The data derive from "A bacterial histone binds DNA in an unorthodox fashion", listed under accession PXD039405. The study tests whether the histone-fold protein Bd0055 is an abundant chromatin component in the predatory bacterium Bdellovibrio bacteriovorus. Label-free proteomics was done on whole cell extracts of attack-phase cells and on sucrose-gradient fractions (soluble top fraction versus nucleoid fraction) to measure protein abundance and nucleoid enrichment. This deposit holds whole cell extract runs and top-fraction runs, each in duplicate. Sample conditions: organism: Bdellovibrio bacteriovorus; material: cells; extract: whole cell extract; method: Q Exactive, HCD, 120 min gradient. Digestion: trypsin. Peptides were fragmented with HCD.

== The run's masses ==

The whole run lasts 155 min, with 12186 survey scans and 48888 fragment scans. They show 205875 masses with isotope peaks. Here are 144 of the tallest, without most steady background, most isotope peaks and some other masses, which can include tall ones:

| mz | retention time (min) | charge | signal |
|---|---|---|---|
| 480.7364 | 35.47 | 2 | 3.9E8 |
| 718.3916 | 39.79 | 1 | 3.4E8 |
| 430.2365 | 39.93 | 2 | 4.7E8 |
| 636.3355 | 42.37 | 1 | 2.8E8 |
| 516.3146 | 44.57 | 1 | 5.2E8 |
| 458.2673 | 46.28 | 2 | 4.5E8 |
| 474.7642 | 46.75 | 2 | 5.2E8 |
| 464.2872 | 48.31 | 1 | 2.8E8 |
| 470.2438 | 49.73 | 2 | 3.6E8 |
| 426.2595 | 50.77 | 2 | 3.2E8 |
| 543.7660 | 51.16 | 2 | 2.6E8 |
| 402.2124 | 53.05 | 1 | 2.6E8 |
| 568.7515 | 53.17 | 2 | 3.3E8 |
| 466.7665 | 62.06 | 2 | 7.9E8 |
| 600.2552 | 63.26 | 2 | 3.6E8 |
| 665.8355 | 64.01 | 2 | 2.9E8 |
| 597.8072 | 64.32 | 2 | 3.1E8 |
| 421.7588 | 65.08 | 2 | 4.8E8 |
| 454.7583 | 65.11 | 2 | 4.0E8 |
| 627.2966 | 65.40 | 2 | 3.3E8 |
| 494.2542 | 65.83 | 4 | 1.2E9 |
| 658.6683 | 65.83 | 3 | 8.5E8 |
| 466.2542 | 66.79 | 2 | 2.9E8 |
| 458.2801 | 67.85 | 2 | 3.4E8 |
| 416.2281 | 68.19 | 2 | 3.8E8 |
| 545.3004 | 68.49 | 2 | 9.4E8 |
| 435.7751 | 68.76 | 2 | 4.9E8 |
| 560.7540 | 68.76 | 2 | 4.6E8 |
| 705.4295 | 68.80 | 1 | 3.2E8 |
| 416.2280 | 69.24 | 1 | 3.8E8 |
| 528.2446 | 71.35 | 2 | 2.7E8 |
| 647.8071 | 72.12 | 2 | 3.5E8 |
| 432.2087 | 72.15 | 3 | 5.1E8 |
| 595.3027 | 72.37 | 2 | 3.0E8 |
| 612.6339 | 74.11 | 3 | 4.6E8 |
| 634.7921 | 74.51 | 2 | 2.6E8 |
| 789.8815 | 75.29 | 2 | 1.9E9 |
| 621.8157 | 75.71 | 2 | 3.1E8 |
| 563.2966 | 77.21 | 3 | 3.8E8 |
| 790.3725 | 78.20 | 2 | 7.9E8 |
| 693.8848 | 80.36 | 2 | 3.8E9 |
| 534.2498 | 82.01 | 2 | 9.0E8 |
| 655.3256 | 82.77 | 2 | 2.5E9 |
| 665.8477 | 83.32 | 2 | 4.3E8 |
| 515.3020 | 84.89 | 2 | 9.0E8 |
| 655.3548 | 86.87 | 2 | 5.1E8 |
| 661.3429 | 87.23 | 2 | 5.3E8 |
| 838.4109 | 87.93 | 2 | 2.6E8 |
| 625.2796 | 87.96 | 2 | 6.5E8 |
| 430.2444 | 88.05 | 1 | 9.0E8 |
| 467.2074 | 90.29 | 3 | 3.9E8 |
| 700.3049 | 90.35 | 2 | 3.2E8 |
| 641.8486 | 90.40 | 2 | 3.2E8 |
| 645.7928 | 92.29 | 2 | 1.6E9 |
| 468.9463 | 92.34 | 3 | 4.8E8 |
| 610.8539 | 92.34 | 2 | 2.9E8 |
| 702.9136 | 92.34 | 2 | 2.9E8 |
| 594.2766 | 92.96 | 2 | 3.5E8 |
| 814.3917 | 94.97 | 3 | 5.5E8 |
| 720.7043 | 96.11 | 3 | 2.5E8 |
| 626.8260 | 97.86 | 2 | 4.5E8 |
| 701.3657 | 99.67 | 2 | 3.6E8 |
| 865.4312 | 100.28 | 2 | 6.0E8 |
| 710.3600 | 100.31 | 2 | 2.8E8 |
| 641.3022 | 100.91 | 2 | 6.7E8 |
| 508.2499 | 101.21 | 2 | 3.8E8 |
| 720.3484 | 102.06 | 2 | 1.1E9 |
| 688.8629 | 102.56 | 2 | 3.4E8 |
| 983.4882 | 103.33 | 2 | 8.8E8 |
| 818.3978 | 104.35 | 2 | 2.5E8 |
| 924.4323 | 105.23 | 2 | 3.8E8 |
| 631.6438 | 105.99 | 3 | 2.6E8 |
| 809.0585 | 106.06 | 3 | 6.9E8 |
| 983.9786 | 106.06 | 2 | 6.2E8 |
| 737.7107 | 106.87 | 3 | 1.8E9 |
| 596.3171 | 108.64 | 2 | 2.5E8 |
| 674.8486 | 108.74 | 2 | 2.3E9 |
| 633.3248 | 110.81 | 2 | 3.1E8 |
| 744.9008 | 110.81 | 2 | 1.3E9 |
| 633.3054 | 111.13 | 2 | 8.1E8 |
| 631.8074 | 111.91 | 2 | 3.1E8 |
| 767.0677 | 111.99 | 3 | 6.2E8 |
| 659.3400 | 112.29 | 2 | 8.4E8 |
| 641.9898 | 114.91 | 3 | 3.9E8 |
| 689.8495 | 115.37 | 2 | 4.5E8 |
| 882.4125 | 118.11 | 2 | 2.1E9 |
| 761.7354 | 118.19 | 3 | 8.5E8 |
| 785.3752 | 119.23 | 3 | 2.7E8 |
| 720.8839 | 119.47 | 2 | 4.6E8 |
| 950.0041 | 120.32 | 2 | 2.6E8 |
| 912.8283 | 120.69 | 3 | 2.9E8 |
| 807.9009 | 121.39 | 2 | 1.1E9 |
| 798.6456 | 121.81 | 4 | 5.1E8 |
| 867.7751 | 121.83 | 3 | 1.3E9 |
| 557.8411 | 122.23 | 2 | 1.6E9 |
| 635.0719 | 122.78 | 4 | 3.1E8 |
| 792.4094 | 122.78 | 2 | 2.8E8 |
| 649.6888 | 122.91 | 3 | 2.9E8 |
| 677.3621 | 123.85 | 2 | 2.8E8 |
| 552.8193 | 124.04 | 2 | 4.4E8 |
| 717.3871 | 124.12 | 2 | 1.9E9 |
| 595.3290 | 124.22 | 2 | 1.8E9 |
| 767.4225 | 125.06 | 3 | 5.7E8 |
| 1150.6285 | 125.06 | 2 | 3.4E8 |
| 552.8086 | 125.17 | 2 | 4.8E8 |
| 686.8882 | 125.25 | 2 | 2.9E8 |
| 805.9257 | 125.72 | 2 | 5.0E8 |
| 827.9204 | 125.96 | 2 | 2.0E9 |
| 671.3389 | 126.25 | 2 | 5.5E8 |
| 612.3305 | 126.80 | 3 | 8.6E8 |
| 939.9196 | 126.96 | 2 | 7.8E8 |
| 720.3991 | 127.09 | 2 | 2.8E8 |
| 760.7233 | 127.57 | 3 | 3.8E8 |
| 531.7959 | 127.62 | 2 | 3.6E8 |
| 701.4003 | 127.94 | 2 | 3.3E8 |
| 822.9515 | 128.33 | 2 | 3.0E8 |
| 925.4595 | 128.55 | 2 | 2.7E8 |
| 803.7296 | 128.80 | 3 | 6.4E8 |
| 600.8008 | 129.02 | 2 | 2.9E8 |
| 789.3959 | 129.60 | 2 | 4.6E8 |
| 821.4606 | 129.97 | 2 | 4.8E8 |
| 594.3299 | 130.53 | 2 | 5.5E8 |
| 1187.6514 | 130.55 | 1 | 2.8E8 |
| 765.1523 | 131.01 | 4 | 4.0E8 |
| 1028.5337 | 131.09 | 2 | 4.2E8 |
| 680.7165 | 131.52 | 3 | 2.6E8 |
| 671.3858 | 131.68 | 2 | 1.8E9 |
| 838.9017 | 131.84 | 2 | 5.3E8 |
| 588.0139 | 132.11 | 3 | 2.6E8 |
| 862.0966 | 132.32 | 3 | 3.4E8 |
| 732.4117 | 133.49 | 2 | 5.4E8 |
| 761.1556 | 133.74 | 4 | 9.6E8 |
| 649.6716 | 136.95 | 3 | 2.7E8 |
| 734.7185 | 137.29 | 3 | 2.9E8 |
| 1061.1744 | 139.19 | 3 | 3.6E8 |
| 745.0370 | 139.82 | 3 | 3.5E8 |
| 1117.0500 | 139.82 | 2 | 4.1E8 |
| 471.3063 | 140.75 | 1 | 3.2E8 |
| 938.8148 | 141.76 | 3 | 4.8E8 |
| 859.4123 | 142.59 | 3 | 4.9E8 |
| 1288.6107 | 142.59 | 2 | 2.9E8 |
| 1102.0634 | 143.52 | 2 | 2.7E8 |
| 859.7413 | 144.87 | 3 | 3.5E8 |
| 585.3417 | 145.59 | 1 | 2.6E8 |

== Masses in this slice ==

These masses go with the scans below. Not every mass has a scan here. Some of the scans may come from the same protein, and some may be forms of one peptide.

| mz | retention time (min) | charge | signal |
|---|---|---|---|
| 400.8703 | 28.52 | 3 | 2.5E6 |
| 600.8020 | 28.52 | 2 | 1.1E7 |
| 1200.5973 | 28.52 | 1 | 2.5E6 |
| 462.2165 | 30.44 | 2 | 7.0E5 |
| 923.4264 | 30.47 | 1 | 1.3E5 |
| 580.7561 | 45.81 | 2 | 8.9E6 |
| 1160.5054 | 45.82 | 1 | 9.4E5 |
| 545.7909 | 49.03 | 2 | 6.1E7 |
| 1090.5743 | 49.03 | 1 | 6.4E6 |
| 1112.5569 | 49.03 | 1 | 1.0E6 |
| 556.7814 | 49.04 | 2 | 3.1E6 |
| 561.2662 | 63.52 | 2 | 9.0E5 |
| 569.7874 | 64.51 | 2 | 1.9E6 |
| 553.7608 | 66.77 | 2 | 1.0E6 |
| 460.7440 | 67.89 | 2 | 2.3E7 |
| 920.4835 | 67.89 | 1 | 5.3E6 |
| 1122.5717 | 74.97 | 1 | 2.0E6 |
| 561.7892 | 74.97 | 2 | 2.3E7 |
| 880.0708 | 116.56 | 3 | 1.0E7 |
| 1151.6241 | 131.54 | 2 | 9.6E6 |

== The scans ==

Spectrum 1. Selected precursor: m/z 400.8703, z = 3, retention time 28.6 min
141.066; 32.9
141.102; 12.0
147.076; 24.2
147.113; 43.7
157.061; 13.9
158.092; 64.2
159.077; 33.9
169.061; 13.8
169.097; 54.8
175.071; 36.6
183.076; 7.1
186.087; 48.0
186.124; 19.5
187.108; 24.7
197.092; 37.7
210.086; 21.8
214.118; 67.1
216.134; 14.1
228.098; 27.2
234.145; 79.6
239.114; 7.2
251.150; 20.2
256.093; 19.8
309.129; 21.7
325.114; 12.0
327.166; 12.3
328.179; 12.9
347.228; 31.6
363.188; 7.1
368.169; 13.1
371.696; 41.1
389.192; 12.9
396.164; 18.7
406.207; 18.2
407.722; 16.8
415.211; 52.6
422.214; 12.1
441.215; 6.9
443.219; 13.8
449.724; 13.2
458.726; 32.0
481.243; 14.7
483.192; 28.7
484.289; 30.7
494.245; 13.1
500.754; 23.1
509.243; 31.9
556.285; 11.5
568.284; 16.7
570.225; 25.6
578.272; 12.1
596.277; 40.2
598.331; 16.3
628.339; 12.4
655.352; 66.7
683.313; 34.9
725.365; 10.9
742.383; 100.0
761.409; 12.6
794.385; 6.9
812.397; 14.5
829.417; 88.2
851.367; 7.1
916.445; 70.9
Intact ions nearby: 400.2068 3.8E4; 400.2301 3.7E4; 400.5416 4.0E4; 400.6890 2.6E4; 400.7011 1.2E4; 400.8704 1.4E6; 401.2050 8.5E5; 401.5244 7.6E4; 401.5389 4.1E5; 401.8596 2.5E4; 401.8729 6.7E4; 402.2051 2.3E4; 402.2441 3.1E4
Fragment matches:
| m/z | ion |
|---|---|
| 147.11 | y1 |
| 234.15 | y2 |
| 347.23 | y3 |
| 484.29 | y4 |
| 598.33 | y5 |
| 655.35 | y6 |
| 328.18 | y6++ |
| 742.38 | y7 |
| 371.70 | y7++ |
| 829.42 | y8 |
| 415.21 | y8++ |
| 916.45 | y9 |
| 458.73 | y9++ |
| 494.25 | y10++ |
| 214.12 | b2 |
| 216.13 | y2-H2O |
| 406.21 | y8-H2O++ |
| 449.72 | y9-H2O++ |
| 197.09 | b2-NH3 |
| 186.12 | a2 |
| 141.07 | internal-AS-H2O |
| 147.08 | internal-SS-CO |
| 157.06 | internal-SS-H2O |
| 158.09 | internal-NA-CO |
| 159.08 | internal-AS |
| 175.07 | internal-SS |
| 186.09 | internal-NA |
| 251.15 | internal-HI |
| 309.13 | internal-GNH |
| 396.16 | internal-SGNH |
| 422.21 | internal-GNHI |
Proposed peptides:
- VNASSSGNHISK (prob. 0.99)

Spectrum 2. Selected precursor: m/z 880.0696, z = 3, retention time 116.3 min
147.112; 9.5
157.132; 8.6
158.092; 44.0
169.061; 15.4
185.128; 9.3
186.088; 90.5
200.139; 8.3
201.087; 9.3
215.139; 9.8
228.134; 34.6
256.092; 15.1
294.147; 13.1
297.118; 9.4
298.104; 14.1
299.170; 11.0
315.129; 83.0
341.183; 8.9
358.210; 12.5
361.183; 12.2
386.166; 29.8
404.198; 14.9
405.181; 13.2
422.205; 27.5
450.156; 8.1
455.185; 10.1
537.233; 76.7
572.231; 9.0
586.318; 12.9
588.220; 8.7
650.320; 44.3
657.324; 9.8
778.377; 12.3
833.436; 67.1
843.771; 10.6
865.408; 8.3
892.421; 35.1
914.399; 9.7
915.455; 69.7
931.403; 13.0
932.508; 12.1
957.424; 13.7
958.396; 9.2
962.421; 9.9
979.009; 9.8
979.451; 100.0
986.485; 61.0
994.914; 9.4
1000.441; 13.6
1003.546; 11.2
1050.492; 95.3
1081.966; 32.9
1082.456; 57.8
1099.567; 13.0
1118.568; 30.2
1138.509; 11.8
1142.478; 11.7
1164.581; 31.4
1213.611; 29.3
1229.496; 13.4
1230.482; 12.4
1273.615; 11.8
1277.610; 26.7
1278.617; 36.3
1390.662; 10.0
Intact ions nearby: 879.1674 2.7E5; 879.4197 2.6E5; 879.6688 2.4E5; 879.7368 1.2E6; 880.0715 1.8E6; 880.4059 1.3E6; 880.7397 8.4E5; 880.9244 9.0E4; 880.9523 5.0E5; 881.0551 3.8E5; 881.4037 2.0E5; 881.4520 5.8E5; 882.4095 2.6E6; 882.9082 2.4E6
Fragment matches:
| m/z | ion |
|---|---|
| 147.11 | y1 |
| 294.15 | y2 |
| 422.21 | y3 |
| 537.23 | y4 |
| 650.32 | y5 |
| 778.38 | y6 |
| 892.42 | y7 |
| 979.45 | y8 |
| 1050.49 | y9 |
| 1277.61 | y11 |
| 186.09 | b2 |
| 315.13 | b3 |
| 386.17 | b4 |
| 931.40 | b9 |
| 358.21 | y3-CH4SO |
| 404.20 | y3-H2O |
| 405.18 | y3-NH3 |
| 586.32 | y5-CH4SO |
| 915.46 | y8-CH4SO |
| 962.42 | y8-NH3 |
| 986.49 | y9-CH4SO |
| 1099.57 | y10-CH4SO |
| 1213.61 | y11-CH4SO |
| 169.06 | b2-NH3 |
| 297.12 | b3-H2O |
| 298.10 | b3-NH3 |
| 455.19 | b5-H2O |
| 1229.50 | b12-H2O |
| 1230.48 | b12-NH3 |
| 158.09 | a2 |
| 157.13 | internal-LA-CO |
| 185.13 | internal-LA |
| 200.14 | internal-LN-CO |
| 201.09 | internal-AE |
| 228.13 | internal-LN |
| 299.17 | internal-NLA |
| 1278.62 | y11 isotope |
Proposed peptides:
- NAEASTDELNDSLNLASNQLDQM[+15.9949]K with an M+1 precursor (prob. 0.95)

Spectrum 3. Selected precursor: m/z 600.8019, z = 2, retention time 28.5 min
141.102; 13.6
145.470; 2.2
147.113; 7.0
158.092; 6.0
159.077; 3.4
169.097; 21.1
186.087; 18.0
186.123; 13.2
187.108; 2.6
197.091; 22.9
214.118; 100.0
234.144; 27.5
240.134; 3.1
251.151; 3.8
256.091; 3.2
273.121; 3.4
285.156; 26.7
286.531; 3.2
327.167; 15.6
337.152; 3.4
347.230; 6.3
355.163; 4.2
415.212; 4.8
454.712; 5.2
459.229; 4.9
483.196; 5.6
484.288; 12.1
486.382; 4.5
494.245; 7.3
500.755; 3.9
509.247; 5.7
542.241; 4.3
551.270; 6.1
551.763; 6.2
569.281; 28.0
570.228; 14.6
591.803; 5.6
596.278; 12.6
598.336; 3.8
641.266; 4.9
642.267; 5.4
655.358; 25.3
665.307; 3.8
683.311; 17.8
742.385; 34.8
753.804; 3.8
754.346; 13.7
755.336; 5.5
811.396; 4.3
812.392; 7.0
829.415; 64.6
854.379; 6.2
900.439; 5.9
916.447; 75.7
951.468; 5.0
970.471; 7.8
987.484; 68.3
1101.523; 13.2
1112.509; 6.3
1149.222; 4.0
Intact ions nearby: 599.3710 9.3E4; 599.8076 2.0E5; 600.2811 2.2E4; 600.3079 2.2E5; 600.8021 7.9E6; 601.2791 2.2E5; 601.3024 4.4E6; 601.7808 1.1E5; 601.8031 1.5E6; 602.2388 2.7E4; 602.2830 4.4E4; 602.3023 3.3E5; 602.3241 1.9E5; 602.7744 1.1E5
Same neutral mass as scan 1, in a different charge state and at about the same time. Recurring here: that scan's y4, y5, y6, y7, y8, y8++, y9 and y10++.
Fragment matches:
| m/z | ion |
|---|---|
| 147.11 | y1 |
| 234.14 | y2 |
| 347.23 | y3 |
| 484.29 | y4 |
| 598.34 | y5 |
| 655.36 | y6 |
| 742.39 | y7 |
| 829.42 | y8 |
| 415.21 | y8++ |
| 916.45 | y9 |
| 987.48 | y10 |
| 494.25 | y10++ |
| 1101.52 | y11 |
| 551.27 | y11++ |
| 214.12 | b2 |
| 285.16 | b3 |
| 854.38 | b9 |
| 811.40 | y8-H2O |
| 812.39 | y8-NH3 |
| 197.09 | b2-NH3 |
| 355.16 | b4-NH3 |
| 186.12 | a2 |
| 591.80 | prec-H2O++ |
| 158.09 | internal-NA-CO |
| 159.08 | internal-AS |
| 186.09 | internal-NA |
| 251.15 | internal-HI |
| 273.12 | internal-NAS |
Proposed peptides:
- VNASSSGNHISK (prob. 0.99)

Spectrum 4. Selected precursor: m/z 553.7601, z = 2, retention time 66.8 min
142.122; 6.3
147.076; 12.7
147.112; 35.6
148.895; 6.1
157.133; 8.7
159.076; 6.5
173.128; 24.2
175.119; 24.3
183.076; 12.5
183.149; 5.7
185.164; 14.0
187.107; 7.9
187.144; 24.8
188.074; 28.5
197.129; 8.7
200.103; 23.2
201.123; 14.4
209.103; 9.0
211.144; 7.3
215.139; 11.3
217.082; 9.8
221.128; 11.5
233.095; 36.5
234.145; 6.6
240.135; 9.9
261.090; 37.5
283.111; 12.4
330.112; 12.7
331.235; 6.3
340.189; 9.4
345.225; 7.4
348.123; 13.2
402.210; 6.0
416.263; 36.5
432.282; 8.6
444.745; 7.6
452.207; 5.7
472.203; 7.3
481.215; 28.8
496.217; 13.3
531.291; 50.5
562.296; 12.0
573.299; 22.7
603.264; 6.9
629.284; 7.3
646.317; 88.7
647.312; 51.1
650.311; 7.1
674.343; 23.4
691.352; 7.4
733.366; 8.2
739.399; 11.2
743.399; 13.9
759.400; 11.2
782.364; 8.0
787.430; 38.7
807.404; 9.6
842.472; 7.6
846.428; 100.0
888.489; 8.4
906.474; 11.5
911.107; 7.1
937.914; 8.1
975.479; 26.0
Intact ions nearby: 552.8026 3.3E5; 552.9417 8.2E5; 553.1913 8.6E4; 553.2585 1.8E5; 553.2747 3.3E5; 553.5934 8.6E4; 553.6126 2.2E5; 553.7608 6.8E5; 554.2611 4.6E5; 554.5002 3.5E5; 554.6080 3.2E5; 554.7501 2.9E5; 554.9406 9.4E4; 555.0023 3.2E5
Fragment matches:
| m/z | ion |
|---|---|
| 175.12 | y1 |
| 416.26 | y3 |
| 531.29 | y4 |
| 646.32 | y5 |
| 759.40 | y6 |
| 846.43 | y7 |
| 975.48 | y8 |
| 261.09 | b2 |
| 348.12 | b3 |
| 629.28 | y5-NH3 |
| 330.11 | b3-H2O |
| 233.10 | a2 |
| 472.20 | internal-IN[+0.9840]DQ |
Proposed peptides:
- MESIN[+0.9840]DQIR (prob. 0.99)

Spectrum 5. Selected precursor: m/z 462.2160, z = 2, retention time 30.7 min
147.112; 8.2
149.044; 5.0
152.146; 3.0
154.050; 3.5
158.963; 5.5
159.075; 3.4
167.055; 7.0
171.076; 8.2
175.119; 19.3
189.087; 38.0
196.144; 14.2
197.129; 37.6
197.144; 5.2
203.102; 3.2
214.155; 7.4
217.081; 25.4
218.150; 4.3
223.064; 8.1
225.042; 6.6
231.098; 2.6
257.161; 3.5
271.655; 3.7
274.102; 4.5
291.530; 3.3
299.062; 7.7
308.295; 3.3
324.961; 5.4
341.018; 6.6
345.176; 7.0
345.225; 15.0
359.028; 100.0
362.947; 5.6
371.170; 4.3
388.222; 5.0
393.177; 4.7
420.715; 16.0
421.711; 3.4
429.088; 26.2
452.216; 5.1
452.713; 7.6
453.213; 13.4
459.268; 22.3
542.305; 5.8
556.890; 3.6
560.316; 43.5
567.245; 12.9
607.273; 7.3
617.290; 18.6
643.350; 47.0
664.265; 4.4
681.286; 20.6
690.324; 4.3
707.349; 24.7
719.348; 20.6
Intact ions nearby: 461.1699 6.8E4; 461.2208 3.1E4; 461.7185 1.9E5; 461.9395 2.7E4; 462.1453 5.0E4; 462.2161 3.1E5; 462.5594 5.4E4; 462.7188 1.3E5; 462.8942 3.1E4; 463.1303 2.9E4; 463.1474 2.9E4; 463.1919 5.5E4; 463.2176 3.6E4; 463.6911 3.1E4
Fragment matches:
| m/z | ion |
|---|---|
| 175.12 | y1 |
| 345.23 | y3 |
| 459.27 | y4 |
| 560.32 | y5 |
| 707.35 | y6 |
| 217.08 | b2 |
| 257.16 | y2-NH3 |
| 542.31 | y5-H2O |
| 271.66 | y5-H2O++ |
| 643.35 | y6-CH4SO |
| 690.32 | y6-NH3 |
| 345.18 | y6-H2O++ |
| 189.09 | a2 |
| 453.21 | prec-H2O++ |
Proposed peptides:
- SEM[+15.9949]TNAVR (prob. 0.99)

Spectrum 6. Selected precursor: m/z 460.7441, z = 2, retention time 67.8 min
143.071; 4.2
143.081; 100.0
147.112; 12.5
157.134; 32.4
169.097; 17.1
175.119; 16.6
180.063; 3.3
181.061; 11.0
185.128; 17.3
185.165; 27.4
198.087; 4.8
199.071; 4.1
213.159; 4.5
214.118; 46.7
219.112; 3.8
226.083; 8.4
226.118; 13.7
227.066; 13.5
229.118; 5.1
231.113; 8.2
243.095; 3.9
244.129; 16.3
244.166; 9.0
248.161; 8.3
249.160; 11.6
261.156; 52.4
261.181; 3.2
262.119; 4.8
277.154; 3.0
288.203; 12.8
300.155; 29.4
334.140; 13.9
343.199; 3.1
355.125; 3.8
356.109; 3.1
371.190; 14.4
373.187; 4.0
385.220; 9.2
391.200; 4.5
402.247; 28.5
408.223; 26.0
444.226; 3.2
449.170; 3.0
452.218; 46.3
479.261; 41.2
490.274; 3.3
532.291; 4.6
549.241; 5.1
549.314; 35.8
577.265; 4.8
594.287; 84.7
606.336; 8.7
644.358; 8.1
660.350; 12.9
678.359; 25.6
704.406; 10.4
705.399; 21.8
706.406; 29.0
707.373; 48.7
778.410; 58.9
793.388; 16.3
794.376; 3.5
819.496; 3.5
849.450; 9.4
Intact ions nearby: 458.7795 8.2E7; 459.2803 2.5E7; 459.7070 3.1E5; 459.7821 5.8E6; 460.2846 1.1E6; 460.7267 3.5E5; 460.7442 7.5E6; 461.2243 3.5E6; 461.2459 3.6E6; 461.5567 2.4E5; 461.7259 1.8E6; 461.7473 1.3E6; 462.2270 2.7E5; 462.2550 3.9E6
Fragment matches:
| m/z | ion |
|---|---|
| 147.11 | y1 |
| 261.16 | y2 |
| 408.22 | y3 |
| 479.26 | y4 |
| 594.29 | y5 |
| 707.37 | y6 |
| 778.41 | y7 |
| 849.45 | y8 |
| 143.08 | b2 |
| 214.12 | b3 |
| 244.13 | y2-NH3 |
| 391.20 | y3-NH3 |
| 577.27 | y5-NH3 |
| 157.13 | internal-AL-CO |
| 185.13 | internal-AL |
| 219.11 | internal-AF |
| 229.12 | internal-LD |
| 262.12 | internal-FN |
| 300.16 | internal-ALD |
| 334.14 | internal-DAF |
| 371.19 | internal-AALD |
Proposed peptides:
- AAALDAFNK (prob. 0.99)

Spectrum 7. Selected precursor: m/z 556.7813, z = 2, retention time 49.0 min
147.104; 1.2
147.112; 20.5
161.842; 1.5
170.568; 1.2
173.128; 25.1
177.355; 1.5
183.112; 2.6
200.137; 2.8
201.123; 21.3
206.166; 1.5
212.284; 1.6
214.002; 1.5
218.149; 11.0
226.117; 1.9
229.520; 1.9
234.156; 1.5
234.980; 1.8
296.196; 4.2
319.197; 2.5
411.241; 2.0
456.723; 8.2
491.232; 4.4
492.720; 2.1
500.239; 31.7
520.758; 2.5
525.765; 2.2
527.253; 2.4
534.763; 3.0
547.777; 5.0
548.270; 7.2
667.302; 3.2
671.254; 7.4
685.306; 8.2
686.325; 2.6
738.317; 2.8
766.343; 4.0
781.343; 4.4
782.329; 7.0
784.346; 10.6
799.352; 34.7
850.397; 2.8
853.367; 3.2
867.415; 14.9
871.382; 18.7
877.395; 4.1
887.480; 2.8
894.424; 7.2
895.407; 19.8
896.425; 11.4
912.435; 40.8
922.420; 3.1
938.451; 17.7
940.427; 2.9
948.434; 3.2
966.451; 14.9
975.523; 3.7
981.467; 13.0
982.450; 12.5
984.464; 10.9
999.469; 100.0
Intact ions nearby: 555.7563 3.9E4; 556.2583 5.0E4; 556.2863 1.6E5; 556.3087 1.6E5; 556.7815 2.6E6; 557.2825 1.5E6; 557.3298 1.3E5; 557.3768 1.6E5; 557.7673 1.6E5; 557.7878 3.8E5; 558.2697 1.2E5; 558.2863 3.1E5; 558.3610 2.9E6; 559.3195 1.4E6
Fragment matches:
| m/z | ion |
|---|---|
| 147.11 | y1 |
| 218.15 | y2 |
| 319.20 | y3 |
| 685.31 | y6 |
| 799.35 | y7 |
| 912.44 | y8 |
| 456.72 | y8++ |
| 999.47 | y9 |
| 500.24 | y9++ |
| 201.12 | b2 |
| 895.41 | b8 |
| 966.45 | b9 |
| 200.14 | y2-H2O |
| 667.30 | y6-H2O |
| 781.34 | y7-H2O |
| 782.33 | y7-NH3 |
| 894.42 | y8-H2O |
| 981.47 | y9-H2O |
| 982.45 | y9-NH3 |
| 491.23 | y9-H2O++ |
| 183.11 | b2-H2O |
| 296.20 | b3-H2O |
| 877.40 | b8-H2O |
| 948.43 | b9-H2O |
| 173.13 | a2 |
| 867.42 | a8 |
| 938.45 | a9 |
| 547.78 | prec-H2O++ |
| 548.27 | prec-NH3++ |
Proposed peptides:
- ISLNEQSTAK with a sodium ion in place of a proton (+21.982 Da) (unlocalised) (prob. 0.90)

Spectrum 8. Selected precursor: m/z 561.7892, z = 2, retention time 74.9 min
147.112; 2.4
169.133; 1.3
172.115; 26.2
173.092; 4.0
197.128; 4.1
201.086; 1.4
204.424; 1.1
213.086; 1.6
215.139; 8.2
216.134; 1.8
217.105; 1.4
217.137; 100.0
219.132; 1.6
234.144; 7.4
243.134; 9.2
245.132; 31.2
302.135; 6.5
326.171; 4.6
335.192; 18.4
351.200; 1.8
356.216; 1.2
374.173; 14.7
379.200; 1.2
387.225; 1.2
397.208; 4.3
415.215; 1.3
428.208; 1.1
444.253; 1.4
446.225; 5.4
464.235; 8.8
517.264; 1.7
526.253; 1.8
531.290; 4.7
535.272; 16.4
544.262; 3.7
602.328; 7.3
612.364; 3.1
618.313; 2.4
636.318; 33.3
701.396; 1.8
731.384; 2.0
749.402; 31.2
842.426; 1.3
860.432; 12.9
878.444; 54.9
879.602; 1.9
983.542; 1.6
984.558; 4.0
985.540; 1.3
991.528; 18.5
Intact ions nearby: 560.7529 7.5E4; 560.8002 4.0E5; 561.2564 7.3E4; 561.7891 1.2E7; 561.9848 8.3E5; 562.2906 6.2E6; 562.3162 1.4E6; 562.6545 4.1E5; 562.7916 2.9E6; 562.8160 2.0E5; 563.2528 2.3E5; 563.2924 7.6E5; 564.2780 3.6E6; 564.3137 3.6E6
Fragment matches:
| m/z | ion |
|---|---|
| 147.11 | y1 |
| 234.14 | y2 |
| 335.19 | y3 |
| 464.24 | y4 |
| 535.27 | y5 |
| 636.32 | y6 |
| 749.40 | y7 |
| 878.44 | y8 |
| 991.53 | y9 |
| 245.13 | b2 |
| 374.17 | b3 |
| 216.13 | y2-H2O |
| 446.23 | y4-H2O |
| 517.26 | y5-H2O |
| 618.31 | y6-H2O |
| 860.43 | y8-H2O |
| 217.14 | a2 |
| 173.09 | internal-TA |
| 197.13 | internal-LT-H2O |
| 201.09 | internal-AE |
| 215.14 | internal-LT |
| 243.13 | internal-LE |
| 302.14 | internal-TAE |
| 356.22 | internal-LEL |
| 415.22 | internal-ELTA |
Proposed peptides:
- MLELTAETSK (prob. 0.99)
Further peaks fit a co-eluting peptide: KGDVVILSGNVASPATR (3+), giving y4 444.25, y5 531.29, y6 602.33, y7 701.40

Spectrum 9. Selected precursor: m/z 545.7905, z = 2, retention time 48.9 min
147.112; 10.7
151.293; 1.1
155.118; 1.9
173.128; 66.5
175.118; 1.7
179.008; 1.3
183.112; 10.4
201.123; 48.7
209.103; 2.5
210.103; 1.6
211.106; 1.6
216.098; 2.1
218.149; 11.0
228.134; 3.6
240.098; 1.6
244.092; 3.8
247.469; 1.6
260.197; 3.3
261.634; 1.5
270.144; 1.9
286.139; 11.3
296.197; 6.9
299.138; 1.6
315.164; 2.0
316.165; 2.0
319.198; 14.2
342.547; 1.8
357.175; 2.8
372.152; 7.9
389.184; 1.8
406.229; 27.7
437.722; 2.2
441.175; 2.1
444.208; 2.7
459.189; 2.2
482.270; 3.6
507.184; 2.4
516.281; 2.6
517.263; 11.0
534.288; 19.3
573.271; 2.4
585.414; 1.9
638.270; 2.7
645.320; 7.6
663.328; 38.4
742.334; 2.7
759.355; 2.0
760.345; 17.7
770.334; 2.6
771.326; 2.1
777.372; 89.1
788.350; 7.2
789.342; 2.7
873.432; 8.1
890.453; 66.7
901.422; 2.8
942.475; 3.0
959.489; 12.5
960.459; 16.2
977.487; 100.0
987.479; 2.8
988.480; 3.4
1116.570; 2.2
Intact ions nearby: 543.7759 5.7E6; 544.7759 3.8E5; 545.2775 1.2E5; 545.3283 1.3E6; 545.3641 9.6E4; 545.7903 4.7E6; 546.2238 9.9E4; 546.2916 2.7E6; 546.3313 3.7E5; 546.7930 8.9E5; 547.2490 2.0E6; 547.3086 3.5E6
Relative to scan 7, the neutral mass is about 21.98 Da lighter. Recurring here: that scan's b2, y1, y2 and y3. Moved by the same mass: that scan's b8 to 873.43, y6 to 663.33, y7 to 777.37, y8 to 890.45, y9 to 977.49.
Fragment matches:
| m/z | ion |
|---|---|
| 147.11 | y1 |
| 218.15 | y2 |
| 319.20 | y3 |
| 406.23 | y4 |
| 534.29 | y5 |
| 663.33 | y6 |
| 777.37 | y7 |
| 890.45 | y8 |
| 977.49 | y9 |
| 201.12 | b2 |
| 873.43 | b8 |
| 516.28 | y5-H2O |
| 517.26 | y5-NH3 |
| 645.32 | y6-H2O |
| 759.36 | y7-H2O |
| 760.35 | y7-NH3 |
| 960.46 | y9-NH3 |
| 183.11 | b2-H2O |
| 296.20 | b3-H2O |
| 173.13 | a2 |
| 216.10 | internal-QS |
| 228.13 | internal-LN |
| 244.09 | internal-NE |
| 315.16 | internal-SLN |
| 357.18 | internal-LNE |
| 372.15 | internal-NEQ |
| 444.21 | internal-SLNE |
Proposed peptides:
- ISLNEQSTAK (prob. 0.99)

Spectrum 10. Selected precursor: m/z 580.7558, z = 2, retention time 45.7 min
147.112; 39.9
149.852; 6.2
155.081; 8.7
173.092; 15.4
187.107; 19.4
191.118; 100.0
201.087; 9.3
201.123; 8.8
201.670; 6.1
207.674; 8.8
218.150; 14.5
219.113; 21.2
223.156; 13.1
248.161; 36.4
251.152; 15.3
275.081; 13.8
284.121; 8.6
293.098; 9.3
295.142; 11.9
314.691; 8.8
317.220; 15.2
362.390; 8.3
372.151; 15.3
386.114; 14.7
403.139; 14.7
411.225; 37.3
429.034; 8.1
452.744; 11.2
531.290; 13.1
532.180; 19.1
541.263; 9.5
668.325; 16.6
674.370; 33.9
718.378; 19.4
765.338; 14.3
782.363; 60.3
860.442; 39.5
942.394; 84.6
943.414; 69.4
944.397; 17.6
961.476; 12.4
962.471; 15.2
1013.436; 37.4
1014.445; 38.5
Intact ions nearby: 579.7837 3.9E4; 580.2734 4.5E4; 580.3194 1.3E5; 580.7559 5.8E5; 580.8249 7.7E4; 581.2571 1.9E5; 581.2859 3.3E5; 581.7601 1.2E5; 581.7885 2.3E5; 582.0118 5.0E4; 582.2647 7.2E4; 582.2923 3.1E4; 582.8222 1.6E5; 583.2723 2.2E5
Fragment matches:
| m/z | ion |
|---|---|
| 147.11 | y1 |
| 248.16 | y2 |
| 411.23 | y3 |
| 668.33 | y5 |
| 782.36 | y6 |
| 942.39 | y7 |
| 1013.44 | y8 |
| 219.11 | b2 |
| 765.34 | y6-NH3 |
| 191.12 | a2 |
| 275.08 | internal-C[+57.0215]N |
| 372.15 | internal-NQE |
| 403.14 | internal-C[+57.0215]NQ |
| 532.18 | internal-C[+57.0215]NQE |
| 1014.45 | y8 isotope |
Proposed peptides:
- FAC[+57.0215]NQEYTK (prob. 0.99)

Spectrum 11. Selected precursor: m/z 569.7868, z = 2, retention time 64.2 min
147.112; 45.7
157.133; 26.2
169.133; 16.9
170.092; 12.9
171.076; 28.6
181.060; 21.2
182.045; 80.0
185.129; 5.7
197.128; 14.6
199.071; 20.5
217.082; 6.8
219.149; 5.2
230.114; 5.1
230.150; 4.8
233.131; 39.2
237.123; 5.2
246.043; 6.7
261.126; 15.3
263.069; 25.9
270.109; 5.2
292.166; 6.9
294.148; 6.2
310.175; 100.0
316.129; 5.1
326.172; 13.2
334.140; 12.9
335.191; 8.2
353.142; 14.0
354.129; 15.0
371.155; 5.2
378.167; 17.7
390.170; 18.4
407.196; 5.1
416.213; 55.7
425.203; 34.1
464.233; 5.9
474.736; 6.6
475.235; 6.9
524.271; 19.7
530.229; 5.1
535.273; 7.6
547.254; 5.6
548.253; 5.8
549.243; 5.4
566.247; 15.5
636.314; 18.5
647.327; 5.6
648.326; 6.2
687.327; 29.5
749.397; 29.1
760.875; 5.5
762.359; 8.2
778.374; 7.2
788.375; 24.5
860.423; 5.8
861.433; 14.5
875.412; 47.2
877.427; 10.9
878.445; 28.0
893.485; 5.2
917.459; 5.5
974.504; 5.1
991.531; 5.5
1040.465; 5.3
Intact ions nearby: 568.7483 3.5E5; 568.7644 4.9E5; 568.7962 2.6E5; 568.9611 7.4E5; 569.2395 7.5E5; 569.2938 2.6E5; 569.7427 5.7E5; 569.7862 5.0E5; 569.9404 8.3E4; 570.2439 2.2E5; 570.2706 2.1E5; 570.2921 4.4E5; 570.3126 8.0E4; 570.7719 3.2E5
Compared with scan 8, this peptide measures about 16.00 Da heavier. The peaks in common include scan 8's y1, y3, y4, y5, y6, y7, y8 and y9. Moved by the same mass: scan 8's b2 to 261.13, b3 to 390.17.
Fragment matches:
| m/z | ion |
|---|---|
| 147.11 | y1 |
| 335.19 | y3 |
| 464.23 | y4 |
| 535.27 | y5 |
| 636.31 | y6 |
| 749.40 | y7 |
| 878.45 | y8 |
| 991.53 | y9 |
| 261.13 | b2 |
| 390.17 | b3 |
| 860.42 | y8-H2O |
| 974.50 | y9-NH3 |
| 197.13 | b2-CH4SO |
| 326.17 | b3-CH4SO |
| 233.13 | a2 |
Proposed peptides:
- M[+15.9949]LELTAETSK (prob. 0.99)

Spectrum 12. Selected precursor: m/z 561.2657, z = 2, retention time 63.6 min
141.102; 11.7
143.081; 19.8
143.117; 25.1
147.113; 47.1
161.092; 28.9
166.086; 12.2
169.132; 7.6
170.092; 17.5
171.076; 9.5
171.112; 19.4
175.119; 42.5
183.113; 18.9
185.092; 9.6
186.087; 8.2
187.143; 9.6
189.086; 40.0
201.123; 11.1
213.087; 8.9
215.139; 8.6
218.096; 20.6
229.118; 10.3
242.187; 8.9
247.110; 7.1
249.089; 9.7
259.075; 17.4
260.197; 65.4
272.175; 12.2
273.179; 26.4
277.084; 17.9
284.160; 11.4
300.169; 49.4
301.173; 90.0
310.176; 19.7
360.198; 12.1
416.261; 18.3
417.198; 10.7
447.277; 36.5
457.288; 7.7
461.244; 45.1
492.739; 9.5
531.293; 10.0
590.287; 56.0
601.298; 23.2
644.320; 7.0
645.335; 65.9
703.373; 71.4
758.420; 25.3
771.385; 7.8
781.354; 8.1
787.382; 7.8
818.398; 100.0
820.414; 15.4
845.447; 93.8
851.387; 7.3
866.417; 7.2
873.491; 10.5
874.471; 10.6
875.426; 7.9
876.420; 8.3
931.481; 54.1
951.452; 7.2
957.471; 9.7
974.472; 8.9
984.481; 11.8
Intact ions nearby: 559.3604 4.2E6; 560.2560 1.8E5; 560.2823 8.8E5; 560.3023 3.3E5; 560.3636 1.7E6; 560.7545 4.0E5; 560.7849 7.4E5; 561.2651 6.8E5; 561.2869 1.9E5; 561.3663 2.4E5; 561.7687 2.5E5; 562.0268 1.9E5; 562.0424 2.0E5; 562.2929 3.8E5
Compared with scan 4, this peptide measures about 15.01 Da heavier. Recurring here: that scan's y1, y3 and y4.
Fragment matches:
| m/z | ion |
|---|---|
| 175.12 | y1 |
| 416.26 | y3 |
| 531.29 | y4 |
| 645.34 | y5 |
| 758.42 | y6 |
| 845.45 | y7 |
| 974.47 | y8 |
| 277.08 | b2 |
| 957.47 | y8-NH3 |
| 213.09 | b2-CH4SO |
| 259.08 | b2-H2O |
| 249.09 | a2 |
Proposed peptides:
- M[+15.9949]ESINDQIR (prob. 0.99)
Further peaks fit a co-eluting peptide: STLDLETGQR (2+), giving b2 189.09, y3 360.20, b4 417.20, y4 461.24, y5 590.29, y6 703.37, y7 818.40, y8 931.48

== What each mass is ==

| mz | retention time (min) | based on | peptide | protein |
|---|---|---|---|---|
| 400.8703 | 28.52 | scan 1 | VNASSSGNHISK | Uncharacterized protein (Q6MRC7) |
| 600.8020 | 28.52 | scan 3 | VNASSSGNHISK | Uncharacterized protein (Q6MRC7) |
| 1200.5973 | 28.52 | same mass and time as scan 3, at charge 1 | VNASSSGNHISK | Uncharacterized protein (Q6MRC7) |
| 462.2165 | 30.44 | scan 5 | SEM[+15.9949]TNAVR | Uncharacterized protein (Q6MRC7) |
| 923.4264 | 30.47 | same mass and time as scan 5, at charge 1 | SEM[+15.9949]TNAVR | Uncharacterized protein (Q6MRC7) |
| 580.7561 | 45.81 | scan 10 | FAC[+57.0215]NQEYTK | Uncharacterized protein (Q6MRC7) |
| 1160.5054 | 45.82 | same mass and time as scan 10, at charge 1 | FAC[+57.0215]NQEYTK | Uncharacterized protein (Q6MRC7) |
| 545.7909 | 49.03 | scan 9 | ISLNEQSTAK | Uncharacterized protein (Q6MRC7) |
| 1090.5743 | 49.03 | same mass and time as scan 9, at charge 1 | ISLNEQSTAK | Uncharacterized protein (Q6MRC7) |
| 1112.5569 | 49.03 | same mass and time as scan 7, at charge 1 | ISLNEQSTAK, carrying a sodium ion in place of a proton (+21.982 Da) at an undetermined site | Uncharacterized protein (Q6MRC7) |
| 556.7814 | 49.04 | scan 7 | ISLNEQSTAK with a sodium ion in place of a proton (+21.982 Da) (unlocalised) | Uncharacterized protein (Q6MRC7) |
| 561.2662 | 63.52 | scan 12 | M[+15.9949]ESINDQIR | Uncharacterized protein (Q6MRC7) |
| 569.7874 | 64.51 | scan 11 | M[+15.9949]LELTAETSK | Uncharacterized protein (Q6MRC7) |
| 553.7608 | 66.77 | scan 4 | MESIN[+0.9840]DQIR | Uncharacterized protein (Q6MRC7) |
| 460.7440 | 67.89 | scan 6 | AAALDAFNK | Uncharacterized protein (Q6MRC7) |
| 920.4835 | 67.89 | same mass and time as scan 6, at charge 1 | AAALDAFNK | Uncharacterized protein (Q6MRC7) |
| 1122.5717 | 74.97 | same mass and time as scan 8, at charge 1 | MLELTAETSK | Uncharacterized protein (Q6MRC7) |
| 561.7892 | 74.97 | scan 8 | MLELTAETSK | Uncharacterized protein (Q6MRC7) |
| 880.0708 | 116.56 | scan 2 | NAEASTDELNDSLNLASNQLDQM[+15.9949]K with an M+1 precursor | Uncharacterized protein (Q6MRC7) |
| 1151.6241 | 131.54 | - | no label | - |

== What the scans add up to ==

- Scans 1, 2, 3, 4, 5, 6, 7, 8, 9, 10, 11 and 12: 8 peptides of Uncharacterized protein (Bd0161, Q6MRC7). These scans cover residues 243-250, 256-274, 282-293, 299-307 and 317-359 of its 485 residues.